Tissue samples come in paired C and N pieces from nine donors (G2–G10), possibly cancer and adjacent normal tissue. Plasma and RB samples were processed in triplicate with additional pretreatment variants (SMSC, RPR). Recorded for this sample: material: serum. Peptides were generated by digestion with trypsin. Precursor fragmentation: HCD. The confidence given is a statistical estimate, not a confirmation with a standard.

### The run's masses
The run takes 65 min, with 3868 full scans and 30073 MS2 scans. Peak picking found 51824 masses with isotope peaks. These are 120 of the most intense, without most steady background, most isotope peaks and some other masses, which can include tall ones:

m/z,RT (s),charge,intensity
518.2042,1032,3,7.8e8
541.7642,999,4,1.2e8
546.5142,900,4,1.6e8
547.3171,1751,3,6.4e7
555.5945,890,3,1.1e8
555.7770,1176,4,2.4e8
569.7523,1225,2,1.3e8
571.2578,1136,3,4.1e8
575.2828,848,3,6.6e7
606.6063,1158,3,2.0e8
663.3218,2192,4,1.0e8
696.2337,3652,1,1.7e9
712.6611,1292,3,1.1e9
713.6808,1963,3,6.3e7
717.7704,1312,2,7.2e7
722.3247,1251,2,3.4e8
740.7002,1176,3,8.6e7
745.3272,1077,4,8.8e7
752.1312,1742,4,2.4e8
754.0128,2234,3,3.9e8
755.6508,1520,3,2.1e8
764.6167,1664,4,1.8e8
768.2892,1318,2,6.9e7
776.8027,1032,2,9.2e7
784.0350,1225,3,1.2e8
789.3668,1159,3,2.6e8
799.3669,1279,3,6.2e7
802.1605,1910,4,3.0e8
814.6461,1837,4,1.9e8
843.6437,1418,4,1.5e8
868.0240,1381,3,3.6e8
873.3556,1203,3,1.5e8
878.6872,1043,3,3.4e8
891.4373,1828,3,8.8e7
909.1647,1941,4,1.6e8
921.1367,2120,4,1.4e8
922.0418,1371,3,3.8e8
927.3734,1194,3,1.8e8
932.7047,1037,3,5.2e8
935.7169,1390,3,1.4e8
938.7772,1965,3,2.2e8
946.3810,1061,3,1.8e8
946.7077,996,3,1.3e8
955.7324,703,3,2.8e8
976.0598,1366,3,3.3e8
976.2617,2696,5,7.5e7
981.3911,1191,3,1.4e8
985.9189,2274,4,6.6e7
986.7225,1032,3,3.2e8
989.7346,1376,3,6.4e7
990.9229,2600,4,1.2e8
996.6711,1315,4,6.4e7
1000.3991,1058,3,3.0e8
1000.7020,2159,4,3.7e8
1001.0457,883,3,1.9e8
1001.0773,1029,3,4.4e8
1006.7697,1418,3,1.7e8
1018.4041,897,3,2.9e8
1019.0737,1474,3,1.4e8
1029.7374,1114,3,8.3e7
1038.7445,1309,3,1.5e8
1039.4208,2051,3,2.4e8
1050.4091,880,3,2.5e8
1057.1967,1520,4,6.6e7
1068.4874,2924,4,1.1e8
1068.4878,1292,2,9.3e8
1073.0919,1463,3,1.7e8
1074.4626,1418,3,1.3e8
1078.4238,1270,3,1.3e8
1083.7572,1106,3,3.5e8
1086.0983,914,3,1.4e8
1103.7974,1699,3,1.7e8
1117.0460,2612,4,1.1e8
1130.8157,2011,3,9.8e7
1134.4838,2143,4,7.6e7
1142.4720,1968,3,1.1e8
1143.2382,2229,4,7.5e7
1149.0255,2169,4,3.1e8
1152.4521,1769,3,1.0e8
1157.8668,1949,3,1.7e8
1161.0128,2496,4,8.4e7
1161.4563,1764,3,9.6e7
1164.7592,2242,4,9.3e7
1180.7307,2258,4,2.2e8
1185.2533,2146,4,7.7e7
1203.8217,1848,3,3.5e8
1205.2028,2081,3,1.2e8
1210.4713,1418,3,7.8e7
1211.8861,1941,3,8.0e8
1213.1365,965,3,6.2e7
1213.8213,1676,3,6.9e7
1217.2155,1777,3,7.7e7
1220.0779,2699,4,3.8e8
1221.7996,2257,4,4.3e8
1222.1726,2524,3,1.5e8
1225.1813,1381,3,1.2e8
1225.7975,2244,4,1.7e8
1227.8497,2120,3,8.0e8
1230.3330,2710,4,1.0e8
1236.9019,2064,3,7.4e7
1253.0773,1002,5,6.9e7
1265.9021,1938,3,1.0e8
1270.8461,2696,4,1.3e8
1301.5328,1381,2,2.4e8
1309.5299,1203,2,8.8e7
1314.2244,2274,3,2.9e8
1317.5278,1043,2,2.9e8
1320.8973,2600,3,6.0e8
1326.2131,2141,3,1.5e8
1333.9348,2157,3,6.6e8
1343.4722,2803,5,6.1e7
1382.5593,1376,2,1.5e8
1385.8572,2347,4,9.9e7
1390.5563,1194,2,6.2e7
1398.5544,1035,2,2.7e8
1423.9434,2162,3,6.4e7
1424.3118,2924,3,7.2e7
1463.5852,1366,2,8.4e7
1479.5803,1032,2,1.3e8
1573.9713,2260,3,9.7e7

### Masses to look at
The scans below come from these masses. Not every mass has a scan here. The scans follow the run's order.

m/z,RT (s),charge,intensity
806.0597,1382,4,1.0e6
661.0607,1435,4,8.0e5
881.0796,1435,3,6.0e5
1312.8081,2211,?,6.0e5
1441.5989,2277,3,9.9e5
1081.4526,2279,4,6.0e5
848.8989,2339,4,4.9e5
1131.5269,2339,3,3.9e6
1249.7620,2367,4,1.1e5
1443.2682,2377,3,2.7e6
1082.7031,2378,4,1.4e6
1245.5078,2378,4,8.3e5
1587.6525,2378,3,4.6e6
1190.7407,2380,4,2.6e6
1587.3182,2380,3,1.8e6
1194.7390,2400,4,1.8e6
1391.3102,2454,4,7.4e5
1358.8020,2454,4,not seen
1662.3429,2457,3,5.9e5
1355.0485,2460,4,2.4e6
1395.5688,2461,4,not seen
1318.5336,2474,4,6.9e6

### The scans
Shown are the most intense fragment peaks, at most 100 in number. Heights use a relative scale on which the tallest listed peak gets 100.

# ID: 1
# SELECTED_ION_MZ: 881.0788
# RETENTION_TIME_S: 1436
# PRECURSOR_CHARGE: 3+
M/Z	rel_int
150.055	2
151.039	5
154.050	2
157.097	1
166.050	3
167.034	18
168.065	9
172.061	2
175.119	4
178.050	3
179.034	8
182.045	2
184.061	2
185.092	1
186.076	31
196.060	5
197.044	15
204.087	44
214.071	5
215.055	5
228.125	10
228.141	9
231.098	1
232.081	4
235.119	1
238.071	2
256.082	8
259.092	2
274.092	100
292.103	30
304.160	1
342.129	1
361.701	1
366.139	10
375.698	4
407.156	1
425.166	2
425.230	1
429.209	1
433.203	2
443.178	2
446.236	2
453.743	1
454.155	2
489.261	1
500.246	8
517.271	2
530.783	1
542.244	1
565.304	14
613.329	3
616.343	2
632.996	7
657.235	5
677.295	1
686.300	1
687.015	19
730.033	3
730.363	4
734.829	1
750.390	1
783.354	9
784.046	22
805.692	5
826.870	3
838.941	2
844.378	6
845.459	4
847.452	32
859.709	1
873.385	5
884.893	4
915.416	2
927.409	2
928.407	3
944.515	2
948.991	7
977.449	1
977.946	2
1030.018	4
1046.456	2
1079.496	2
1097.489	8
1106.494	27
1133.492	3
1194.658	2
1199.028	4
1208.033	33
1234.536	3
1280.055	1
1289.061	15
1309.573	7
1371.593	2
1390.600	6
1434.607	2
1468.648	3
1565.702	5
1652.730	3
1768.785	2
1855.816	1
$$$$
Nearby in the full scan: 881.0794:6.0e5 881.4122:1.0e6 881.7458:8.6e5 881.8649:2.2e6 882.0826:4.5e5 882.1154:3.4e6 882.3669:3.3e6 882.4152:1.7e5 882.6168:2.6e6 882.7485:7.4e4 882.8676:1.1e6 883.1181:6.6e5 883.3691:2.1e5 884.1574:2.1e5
First choice: RVEDLHVGATVAPSSR with O-linked sugar of composition HexNAc1Hex1NeuAc2 (+947.323 Da) (unlocalised) (0.90)
Explained peaks:
- 157.097: internal-VG
- 168.065: HexNAc-2H2O oxonium
- 175.119: y1
- 185.092: internal-PS
- 186.076: HexNAc-H2O oxonium
- 204.087: HexNAc oxonium
- 274.092: NeuAc-H2O oxonium
- 292.103: NeuAc oxonium
- 366.139: HexHexNAc oxonium
- 375.698: b6^2+
- 425.230: b7^2+
- 429.209: y4-NH3
- 446.236: y4
- 453.743: b8^2+
- 489.261: b9^2+
- 500.246: b4
- 517.271: y5
- 530.783: b10-H2O^2+
- 565.304: Y0^3+
- 613.329: b5
- 616.343: y6
- 632.996: Y1^3+
- 657.235: HexHexNAcNeuAc oxonium
- 750.390: b6
- 847.452: Y0^2+
- 944.515: y10
- 948.991: Y1^2+
- 1194.658: y12

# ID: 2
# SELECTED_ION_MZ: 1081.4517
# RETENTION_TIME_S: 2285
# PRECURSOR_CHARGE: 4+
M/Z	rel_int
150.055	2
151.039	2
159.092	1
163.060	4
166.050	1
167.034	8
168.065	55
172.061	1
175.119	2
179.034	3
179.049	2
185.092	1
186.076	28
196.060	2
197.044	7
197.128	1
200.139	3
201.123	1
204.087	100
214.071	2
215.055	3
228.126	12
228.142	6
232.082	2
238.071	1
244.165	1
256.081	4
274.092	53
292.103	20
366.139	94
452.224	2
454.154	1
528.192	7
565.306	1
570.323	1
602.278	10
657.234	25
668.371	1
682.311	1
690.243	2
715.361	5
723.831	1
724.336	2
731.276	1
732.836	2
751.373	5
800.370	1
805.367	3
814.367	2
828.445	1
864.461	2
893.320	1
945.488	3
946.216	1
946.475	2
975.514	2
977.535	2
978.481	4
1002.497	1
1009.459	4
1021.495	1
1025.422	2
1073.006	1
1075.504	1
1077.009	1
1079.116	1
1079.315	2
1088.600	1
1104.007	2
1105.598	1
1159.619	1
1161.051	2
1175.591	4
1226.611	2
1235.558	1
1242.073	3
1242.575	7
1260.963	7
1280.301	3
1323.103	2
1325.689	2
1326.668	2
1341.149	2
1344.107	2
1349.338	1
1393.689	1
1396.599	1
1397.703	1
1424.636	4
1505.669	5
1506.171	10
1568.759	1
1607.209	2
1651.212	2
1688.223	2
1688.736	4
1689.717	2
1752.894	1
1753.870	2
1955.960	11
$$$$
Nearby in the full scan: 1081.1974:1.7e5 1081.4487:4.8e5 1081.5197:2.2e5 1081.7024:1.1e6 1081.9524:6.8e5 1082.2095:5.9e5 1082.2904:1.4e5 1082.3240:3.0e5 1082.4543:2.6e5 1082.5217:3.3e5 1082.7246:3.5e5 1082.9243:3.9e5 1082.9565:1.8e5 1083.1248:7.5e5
First choice: YTGN(HexNAc5Hex6NeuAc2)ASALFILPDQDK (0.90)
Explained peaks:
- 168.065: HexNAc-2H2O oxonium
- 186.076: HexNAc-H2O oxonium
- 204.087: HexNAc oxonium
- 274.092: NeuAc-H2O oxonium
- 292.103: NeuAc oxonium
- 366.139: HexHexNAc oxonium
- 528.192: Hex2HexNAc oxonium
- 602.278: y5
- 657.234: HexHexNAcNeuAc oxonium
- 715.361: y6
- 828.445: y7
- 975.514: y8
- 978.481: Y1^2+
- 1021.495: b10-NH3
- 1088.600: y9
- 1161.051: Y3^2+
- 1242.073: Y4^2+
- 1242.575: Y4^2+ isotope
- 1323.103: Y5^2+
- 1955.960: Y1

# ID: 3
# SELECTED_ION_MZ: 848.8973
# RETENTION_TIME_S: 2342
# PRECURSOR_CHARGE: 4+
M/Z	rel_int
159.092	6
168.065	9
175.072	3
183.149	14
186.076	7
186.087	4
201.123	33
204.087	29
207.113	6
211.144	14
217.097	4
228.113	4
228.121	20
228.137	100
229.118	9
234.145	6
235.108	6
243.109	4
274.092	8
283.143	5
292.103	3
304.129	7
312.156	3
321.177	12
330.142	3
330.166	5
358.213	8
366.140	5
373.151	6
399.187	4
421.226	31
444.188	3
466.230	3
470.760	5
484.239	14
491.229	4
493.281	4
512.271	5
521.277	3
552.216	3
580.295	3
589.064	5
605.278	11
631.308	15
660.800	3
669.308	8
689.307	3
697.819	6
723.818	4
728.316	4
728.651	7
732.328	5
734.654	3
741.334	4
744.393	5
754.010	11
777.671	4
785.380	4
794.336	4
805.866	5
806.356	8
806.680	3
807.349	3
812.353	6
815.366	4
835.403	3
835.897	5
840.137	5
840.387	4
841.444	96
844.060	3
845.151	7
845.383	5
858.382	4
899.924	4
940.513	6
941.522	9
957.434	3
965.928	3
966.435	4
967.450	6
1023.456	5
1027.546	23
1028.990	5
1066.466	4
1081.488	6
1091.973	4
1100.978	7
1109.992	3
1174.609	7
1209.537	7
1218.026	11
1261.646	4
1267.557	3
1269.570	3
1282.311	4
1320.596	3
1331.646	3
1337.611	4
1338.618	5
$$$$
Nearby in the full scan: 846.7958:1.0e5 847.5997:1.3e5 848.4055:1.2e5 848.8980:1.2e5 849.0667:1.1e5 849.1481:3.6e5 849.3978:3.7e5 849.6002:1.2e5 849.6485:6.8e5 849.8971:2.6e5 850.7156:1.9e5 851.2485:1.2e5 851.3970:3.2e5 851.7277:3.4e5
First choice: DLTSLGHNENQQGSFSSQGGSSFSVPIFYSSK (0.99)
Explained peaks:
- 175.072: internal-SS
- 183.149: internal-PI-CO
- 186.087: internal-QG
- 201.123: a2
- 207.113: internal-SF-CO
- 211.144: internal-PI
- 217.097: internal-SF-H2O
- 229.118: b2
- 234.145: y2
- 235.108: internal-SF
- 243.109: internal-NQ
- 312.156: b3-H2O
- 321.177: y3
- 330.142: internal-SQGG
- 330.166: b3
- 358.213: internal-PIF
- 399.187: b4-H2O
- 421.226: y7^2+
- 466.230: y4-H2O
- 470.760: y8^2+
- 484.239: y4
- 512.271: b5-H2O
- 521.277: internal-PIFY
- 605.278: b11^2+
- 631.308: y5
- 660.800: b12-NH3^2+
- 669.308: b12^2+
- 689.307: b13-NH3^2+
- 697.819: b13^2+
- 732.328: b14-H2O^2+
- 741.334: b14^2+
- 744.393: y6
- 805.866: b15-H2O^2+
- 806.356: b15-NH3^2+
- 841.444: y7
- 858.382: b16^2+
- 940.513: y8
- 965.928: b18^2+
- 966.435: b18^2+ isotope
- 967.450: b9
- 1027.546: y9
- 1066.466: b21^2+
- 1081.488: b10
- 1100.978: b22-H2O^2+
- 1109.992: b22^2+
- 1174.609: y10
- 1218.026: b24-H2O^2+
- 1261.646: y11
- 1267.557: b25-H2O^2+
- 1269.570: y24-NH3^2+
- 1331.646: y12-NH3
- 1337.611: b12
- 1338.618: b12 isotope

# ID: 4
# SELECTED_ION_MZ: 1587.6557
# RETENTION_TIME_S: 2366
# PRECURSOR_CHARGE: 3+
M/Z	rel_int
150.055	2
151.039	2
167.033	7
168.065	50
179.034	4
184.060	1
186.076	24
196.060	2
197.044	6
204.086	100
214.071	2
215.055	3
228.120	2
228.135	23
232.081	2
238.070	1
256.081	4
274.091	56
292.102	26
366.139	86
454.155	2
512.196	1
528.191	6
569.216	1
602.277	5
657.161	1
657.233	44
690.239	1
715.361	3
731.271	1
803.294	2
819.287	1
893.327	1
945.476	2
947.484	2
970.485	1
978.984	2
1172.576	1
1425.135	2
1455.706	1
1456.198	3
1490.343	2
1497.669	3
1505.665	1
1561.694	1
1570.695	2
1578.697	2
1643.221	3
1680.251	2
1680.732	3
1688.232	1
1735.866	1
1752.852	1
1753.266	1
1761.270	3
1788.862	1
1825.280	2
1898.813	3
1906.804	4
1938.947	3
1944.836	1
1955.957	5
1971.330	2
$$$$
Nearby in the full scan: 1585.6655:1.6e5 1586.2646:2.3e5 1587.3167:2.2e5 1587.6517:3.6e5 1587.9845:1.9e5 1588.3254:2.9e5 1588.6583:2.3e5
First choice: no reliable match

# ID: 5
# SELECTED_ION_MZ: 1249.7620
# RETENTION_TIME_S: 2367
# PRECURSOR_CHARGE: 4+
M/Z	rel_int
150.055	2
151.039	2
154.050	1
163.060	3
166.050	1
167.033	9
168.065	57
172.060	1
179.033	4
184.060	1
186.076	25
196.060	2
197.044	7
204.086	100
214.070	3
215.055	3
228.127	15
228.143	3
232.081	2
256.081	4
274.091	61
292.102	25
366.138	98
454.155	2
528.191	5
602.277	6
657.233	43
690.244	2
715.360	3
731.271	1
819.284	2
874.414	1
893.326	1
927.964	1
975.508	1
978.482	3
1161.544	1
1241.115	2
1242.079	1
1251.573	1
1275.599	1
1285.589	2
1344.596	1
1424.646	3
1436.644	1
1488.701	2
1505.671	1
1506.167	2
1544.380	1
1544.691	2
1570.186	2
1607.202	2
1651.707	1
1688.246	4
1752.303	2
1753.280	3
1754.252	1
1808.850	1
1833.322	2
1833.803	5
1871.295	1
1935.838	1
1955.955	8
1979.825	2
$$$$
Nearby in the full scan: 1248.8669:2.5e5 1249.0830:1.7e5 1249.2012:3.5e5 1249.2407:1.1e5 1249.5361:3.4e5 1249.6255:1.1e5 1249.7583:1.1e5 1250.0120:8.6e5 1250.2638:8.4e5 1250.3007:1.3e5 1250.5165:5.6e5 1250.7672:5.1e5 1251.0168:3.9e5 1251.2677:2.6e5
First choice: YTGNASALFILPDQDK, glycosylated (about 3243 Da of glycan, composition uncertain) (0.90)
Explained peaks:
- 168.065: HexNAc-2H2O oxonium
- 186.076: HexNAc-H2O oxonium
- 204.086: HexNAc oxonium
- 274.091: NeuAc-H2O oxonium
- 292.102: NeuAc oxonium
- 366.138: HexHexNAc oxonium
- 528.191: Hex2HexNAc oxonium
- 602.277: y5
- 657.233: HexHexNAcNeuAc oxonium
- 715.360: y6
- 975.508: y8
- 978.482: Y1^2+
- 1242.079: Y4^2+
- 1955.955: Y1

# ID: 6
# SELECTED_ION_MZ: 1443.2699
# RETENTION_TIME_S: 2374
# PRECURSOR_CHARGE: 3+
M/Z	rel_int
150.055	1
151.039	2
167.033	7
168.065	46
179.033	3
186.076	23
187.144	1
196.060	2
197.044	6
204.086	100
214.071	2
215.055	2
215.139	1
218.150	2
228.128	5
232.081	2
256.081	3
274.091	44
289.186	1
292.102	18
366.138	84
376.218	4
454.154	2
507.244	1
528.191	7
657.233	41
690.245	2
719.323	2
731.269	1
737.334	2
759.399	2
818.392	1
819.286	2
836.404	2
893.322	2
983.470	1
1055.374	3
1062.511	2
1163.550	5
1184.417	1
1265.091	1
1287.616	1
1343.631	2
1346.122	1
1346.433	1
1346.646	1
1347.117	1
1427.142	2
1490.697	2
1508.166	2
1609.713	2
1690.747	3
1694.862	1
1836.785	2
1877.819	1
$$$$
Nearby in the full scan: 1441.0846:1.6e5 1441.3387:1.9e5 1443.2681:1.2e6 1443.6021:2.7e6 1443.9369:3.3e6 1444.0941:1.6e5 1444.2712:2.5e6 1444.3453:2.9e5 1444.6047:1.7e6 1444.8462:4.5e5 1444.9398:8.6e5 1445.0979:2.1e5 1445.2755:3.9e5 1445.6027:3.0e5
First choice: TLYETEVFSTDFSN(HexNAc4Hex5NeuAc2)ISAAK (0.90)
Explained peaks:
- 168.065: HexNAc-2H2O oxonium
- 186.076: HexNAc-H2O oxonium
- 187.144: a2
- 204.086: HexNAc oxonium
- 215.139: b2
- 218.150: y2
- 274.091: NeuAc-H2O oxonium
- 289.186: y3
- 292.102: NeuAc oxonium
- 366.138: HexHexNAc oxonium
- 376.218: y4
- 507.244: b4
- 528.191: Hex2HexNAc oxonium
- 657.233: HexHexNAcNeuAc oxonium
- 719.323: b6-H2O
- 737.334: b6
- 818.392: b7-H2O
- 836.404: b7
- 983.470: b8
- 1163.550: Y1^2+
- 1265.091: Y2^2+
- 1287.616: y12
- 1346.122: Y3^2+
- 1427.142: Y4^2+
- 1508.166: Y5^2+

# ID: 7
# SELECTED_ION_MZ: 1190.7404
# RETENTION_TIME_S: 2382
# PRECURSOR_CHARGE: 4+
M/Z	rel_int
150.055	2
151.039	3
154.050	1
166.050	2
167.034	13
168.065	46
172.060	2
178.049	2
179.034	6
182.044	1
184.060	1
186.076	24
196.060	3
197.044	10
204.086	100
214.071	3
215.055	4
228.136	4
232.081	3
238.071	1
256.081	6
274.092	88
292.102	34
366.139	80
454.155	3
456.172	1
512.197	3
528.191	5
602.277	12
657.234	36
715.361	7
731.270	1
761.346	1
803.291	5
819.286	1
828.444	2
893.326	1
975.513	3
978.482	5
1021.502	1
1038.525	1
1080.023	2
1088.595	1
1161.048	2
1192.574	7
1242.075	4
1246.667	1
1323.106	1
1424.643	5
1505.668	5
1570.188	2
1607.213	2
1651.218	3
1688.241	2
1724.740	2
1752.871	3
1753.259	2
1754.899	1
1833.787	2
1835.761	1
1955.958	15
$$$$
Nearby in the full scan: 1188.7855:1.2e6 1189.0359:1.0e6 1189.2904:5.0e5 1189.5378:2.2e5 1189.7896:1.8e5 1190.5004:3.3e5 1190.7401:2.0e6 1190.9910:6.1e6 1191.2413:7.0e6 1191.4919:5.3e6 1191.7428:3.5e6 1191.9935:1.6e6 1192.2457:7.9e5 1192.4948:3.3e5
First choice: YTGN(HexNAc5Hex6Fuc1NeuAc3)ASALFILPDQDK (0.90)
Explained peaks:
- 168.065: HexNAc-2H2O oxonium
- 186.076: HexNAc-H2O oxonium
- 204.086: HexNAc oxonium
- 274.092: NeuAc-H2O oxonium
- 292.102: NeuAc oxonium
- 366.139: HexHexNAc oxonium
- 456.172: internal-PDQD
- 512.197: HexHexNAcFuc oxonium
- 528.191: Hex2HexNAc oxonium
- 602.277: y5
- 657.234: HexHexNAcNeuAc oxonium
- 715.361: y6
- 761.346: b8-NH3
- 828.444: y7
- 975.513: y8
- 978.482: Y1^2+
- 1021.502: b10-NH3
- 1038.525: b10
- 1080.023: Y2^2+
- 1088.595: y9
- 1161.048: Y3^2+
- 1242.075: Y4^2+
- 1246.667: y11
- 1323.106: Y5^2+
- 1752.871: Y0
- 1955.958: Y1

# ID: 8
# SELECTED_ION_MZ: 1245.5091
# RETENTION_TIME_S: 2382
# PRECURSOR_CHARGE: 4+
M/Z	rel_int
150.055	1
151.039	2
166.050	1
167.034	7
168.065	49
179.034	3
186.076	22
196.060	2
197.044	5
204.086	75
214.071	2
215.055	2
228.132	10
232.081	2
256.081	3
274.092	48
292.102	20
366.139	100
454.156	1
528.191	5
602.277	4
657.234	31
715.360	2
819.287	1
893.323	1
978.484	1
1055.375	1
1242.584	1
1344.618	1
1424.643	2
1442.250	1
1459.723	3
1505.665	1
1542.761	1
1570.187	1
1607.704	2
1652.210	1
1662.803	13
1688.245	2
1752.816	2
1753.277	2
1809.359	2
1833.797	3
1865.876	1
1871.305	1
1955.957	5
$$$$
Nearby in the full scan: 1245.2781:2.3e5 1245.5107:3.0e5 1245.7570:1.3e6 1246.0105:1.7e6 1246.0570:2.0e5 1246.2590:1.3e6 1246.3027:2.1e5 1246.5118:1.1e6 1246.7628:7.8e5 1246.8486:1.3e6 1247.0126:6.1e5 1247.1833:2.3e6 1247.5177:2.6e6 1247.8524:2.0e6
First choice: unidentified

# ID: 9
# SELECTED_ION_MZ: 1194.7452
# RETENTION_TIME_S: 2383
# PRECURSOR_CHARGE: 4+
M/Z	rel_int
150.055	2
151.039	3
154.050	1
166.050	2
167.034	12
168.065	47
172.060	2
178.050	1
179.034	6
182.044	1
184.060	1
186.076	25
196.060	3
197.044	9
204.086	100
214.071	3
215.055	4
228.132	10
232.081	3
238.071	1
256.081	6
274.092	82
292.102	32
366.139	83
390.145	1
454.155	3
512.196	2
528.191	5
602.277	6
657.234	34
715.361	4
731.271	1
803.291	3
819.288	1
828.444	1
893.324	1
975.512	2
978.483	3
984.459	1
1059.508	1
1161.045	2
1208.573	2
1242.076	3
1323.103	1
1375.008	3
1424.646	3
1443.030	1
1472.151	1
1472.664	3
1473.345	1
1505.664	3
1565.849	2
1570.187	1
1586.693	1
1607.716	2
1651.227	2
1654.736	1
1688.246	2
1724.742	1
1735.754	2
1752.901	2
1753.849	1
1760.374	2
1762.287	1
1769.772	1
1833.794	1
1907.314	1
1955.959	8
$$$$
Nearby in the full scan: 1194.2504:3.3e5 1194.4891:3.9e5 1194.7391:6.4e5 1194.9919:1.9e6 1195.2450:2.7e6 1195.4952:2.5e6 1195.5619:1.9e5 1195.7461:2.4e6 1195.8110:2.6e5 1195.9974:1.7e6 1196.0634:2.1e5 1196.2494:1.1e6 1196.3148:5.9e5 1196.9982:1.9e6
First choice: YTGNASALFILPDQDK, glycosylated (about 3023 Da of glycan, composition uncertain) (0.90)
Explained peaks:
- 168.065: HexNAc-2H2O oxonium
- 186.076: HexNAc-H2O oxonium
- 204.086: HexNAc oxonium
- 274.092: NeuAc-H2O oxonium
- 292.102: NeuAc oxonium
- 366.139: HexHexNAc oxonium
- 528.191: Hex2HexNAc oxonium
- 602.277: y5
- 657.234: HexHexNAcNeuAc oxonium
- 715.361: y6
- 828.444: y7
- 975.512: y8
- 978.483: Y1^2+
- 1161.045: Y3^2+
- 1242.076: Y4^2+
- 1323.103: Y5^2+
- 1752.901: Y0
- 1955.959: Y1

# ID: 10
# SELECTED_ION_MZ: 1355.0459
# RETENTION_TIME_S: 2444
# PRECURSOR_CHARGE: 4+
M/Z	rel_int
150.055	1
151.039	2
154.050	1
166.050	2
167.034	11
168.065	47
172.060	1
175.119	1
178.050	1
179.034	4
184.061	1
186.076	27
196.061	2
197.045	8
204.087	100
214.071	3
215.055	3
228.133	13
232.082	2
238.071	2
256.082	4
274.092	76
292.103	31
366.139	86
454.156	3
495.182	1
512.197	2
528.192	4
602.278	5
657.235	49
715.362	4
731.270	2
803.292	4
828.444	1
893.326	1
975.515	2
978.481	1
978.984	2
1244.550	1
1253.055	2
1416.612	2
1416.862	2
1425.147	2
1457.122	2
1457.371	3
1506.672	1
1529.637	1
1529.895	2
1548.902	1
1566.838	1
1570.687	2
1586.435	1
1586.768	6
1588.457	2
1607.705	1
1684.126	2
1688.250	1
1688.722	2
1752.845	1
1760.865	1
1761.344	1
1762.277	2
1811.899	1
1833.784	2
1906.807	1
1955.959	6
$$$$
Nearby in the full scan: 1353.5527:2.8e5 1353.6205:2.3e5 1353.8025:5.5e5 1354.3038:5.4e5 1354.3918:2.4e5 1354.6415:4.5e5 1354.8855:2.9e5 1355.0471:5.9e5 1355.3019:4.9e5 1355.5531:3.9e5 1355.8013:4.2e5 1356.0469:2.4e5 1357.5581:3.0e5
First choice: unknown

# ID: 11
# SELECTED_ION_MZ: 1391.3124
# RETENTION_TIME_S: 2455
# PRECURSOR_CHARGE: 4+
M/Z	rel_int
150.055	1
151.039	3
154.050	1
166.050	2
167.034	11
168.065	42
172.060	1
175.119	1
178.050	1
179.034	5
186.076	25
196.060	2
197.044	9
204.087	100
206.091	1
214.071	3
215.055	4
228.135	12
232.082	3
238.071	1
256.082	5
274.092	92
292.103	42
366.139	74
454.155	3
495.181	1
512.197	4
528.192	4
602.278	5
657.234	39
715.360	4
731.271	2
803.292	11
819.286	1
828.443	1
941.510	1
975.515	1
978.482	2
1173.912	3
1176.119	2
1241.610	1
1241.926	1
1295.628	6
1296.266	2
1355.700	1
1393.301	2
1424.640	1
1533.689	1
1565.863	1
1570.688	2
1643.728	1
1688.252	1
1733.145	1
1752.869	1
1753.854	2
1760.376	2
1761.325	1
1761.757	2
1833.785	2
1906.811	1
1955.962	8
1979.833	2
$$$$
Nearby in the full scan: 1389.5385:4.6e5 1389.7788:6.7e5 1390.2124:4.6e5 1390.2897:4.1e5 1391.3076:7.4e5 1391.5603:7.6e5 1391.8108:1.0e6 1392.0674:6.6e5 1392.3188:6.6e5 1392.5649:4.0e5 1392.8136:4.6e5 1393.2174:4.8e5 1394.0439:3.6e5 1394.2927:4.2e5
First choice: YTGNASALFILPDQDK with an N-glycan of about 3809 Da, composition not settled (0.90)
Explained peaks:
- 168.065: HexNAc-2H2O oxonium
- 186.076: HexNAc-H2O oxonium
- 204.087: HexNAc oxonium
- 274.092: NeuAc-H2O oxonium
- 292.103: NeuAc oxonium
- 366.139: HexHexNAc oxonium
- 512.197: HexHexNAcFuc oxonium
- 528.192: Hex2HexNAc oxonium
- 602.278: y5
- 657.234: HexHexNAcNeuAc oxonium
- 715.360: y6
- 828.443: y7
- 975.515: y8
- 978.482: Y1^2+
- 1752.869: Y0
- 1955.962: Y1

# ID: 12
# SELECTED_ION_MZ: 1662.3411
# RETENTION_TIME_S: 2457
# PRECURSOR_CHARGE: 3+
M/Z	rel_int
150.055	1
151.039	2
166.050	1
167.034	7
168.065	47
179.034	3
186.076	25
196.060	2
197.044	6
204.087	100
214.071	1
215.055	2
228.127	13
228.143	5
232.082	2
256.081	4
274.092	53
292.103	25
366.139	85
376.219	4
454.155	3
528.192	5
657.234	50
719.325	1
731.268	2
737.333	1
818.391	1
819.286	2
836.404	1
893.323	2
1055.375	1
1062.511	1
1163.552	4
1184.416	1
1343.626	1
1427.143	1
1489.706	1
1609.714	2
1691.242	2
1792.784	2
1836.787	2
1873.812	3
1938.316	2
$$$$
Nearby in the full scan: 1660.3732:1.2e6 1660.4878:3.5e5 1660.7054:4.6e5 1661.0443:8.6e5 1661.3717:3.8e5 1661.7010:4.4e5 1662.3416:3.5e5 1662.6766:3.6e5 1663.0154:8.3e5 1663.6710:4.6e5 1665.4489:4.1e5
First choice: not identified

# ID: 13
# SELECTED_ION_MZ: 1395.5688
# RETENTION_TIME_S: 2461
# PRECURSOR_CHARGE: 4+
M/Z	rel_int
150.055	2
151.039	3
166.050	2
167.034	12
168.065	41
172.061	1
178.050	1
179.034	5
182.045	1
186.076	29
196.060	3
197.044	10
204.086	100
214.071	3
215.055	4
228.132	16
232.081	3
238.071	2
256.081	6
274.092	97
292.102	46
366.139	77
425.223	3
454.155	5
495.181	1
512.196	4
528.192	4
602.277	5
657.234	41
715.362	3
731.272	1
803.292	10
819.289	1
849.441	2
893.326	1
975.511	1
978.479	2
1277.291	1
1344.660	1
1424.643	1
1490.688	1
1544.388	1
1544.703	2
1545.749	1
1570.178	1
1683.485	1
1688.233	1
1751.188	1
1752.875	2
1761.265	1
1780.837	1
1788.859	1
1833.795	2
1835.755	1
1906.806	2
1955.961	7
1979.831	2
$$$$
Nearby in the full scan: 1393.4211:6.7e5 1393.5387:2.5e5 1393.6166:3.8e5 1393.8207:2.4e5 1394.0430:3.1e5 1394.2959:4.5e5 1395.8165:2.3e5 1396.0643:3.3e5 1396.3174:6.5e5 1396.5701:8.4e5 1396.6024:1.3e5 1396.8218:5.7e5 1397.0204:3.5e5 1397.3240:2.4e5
First choice: YTGN(HexNAc6Hex8Fuc1NeuAc4)ASALFILPDQDK as its M+1 isotope (0.90)
Explained peaks:
- 168.065: HexNAc-2H2O oxonium
- 186.076: HexNAc-H2O oxonium
- 204.086: HexNAc oxonium
- 274.092: NeuAc-H2O oxonium
- 292.102: NeuAc oxonium
- 366.139: HexHexNAc oxonium
- 512.196: HexHexNAcFuc oxonium
- 528.192: Hex2HexNAc oxonium
- 602.277: y5
- 657.234: HexHexNAcNeuAc oxonium
- 715.362: y6
- 975.511: y8
- 978.479: Y1^2+
- 1752.875: Y0
- 1955.961: Y1

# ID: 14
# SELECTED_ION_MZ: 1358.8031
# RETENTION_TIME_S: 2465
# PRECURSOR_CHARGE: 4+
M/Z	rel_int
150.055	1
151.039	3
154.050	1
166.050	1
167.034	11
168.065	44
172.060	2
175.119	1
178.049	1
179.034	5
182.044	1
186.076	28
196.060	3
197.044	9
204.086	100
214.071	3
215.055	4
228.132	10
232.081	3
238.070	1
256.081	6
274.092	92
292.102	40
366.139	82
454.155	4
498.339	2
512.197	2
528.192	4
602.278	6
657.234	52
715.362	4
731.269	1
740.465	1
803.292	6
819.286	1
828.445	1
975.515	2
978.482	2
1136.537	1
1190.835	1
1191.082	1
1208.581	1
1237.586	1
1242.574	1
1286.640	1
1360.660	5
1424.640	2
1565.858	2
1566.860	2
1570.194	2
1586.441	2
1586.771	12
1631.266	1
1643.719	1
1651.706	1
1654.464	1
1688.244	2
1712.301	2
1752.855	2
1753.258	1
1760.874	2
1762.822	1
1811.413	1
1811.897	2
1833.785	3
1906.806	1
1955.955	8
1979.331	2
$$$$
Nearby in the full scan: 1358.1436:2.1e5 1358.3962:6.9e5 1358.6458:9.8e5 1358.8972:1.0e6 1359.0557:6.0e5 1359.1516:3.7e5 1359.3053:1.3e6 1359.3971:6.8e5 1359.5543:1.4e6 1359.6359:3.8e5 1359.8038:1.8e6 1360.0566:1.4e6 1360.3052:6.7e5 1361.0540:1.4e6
First choice: YTGNASALFILPDQDK plus an N-glycan near 3679 Da; its composition is open (0.90)
Explained peaks:
- 168.065: HexNAc-2H2O oxonium
- 186.076: HexNAc-H2O oxonium
- 204.086: HexNAc oxonium
- 274.092: NeuAc-H2O oxonium
- 292.102: NeuAc oxonium
- 366.139: HexHexNAc oxonium
- 528.192: Hex2HexNAc oxonium
- 602.278: y5
- 657.234: HexHexNAcNeuAc oxonium
- 715.362: y6
- 828.445: y7
- 975.515: y8
- 978.482: Y1^2+
- 1752.855: Y0
- 1955.955: Y1

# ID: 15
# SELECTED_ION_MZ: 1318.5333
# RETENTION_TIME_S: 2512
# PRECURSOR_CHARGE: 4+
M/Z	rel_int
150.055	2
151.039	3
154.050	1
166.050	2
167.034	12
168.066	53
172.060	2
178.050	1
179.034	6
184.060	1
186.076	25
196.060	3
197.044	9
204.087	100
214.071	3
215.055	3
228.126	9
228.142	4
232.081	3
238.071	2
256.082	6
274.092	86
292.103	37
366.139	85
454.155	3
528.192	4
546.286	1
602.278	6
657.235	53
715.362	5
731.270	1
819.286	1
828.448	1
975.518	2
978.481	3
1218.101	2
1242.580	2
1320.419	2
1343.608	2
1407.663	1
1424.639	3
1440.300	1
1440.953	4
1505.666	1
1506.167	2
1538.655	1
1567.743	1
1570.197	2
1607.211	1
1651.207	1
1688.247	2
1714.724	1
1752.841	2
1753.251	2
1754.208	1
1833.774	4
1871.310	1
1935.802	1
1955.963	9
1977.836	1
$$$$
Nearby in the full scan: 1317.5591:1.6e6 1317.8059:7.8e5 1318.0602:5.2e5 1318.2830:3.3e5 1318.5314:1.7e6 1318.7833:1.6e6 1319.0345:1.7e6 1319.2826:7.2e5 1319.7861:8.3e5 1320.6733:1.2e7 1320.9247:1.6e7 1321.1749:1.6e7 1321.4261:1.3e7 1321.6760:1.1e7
First choice: none found

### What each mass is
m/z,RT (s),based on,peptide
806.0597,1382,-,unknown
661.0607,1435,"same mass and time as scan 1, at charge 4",RVEDLHVGATVAPSSR + O-linked sugar of composition HexNAc1Hex1NeuAc2 (+947.323 Da) (site open)
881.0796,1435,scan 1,"RVEDLHVGATVAPSSR and O-linked sugar of composition HexNAc1Hex1NeuAc2 (+947.323 Da), position not fixed by the fragments"
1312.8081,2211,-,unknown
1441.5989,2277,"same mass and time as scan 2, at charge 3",YTGN(HexNAc5Hex6NeuAc2)ASALFILPDQDK
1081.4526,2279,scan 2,YTGN(HexNAc5Hex6NeuAc2)ASALFILPDQDK
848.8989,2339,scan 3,DLTSLGHNENQQGSFSSQGGSSFSVPIFYSSK
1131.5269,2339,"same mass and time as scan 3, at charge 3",DLTSLGHNENQQGSFSSQGGSSFSVPIFYSSK
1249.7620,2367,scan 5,YTGNASALFILPDQDK plus an N-glycan near 3243 Da; its composition is open
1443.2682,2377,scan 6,TLYETEVFSTDFSN(HexNAc4Hex5NeuAc2)ISAAK
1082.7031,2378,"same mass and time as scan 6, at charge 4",TLYETEVFSTDFSN(HexNAc4Hex5NeuAc2)ISAAK
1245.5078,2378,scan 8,unknown
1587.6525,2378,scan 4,unknown
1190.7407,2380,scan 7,YTGN(HexNAc5Hex6Fuc1NeuAc3)ASALFILPDQDK
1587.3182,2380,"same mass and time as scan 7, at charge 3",YTGN(HexNAc5Hex6Fuc1NeuAc3)ASALFILPDQDK
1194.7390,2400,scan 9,"YTGNASALFILPDQDK with an N-glycan of about 3023 Da, composition not settled"
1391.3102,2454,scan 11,"YTGNASALFILPDQDK, glycosylated (about 3809 Da of glycan, composition uncertain)"
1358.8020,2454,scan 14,YTGNASALFILPDQDK plus an N-glycan near 3679 Da; its composition is open
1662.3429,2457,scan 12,unknown
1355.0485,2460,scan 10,unknown
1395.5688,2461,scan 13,YTGN(HexNAc6Hex8Fuc1NeuAc4)ASALFILPDQDK as its M+1 isotope
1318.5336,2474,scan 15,unknown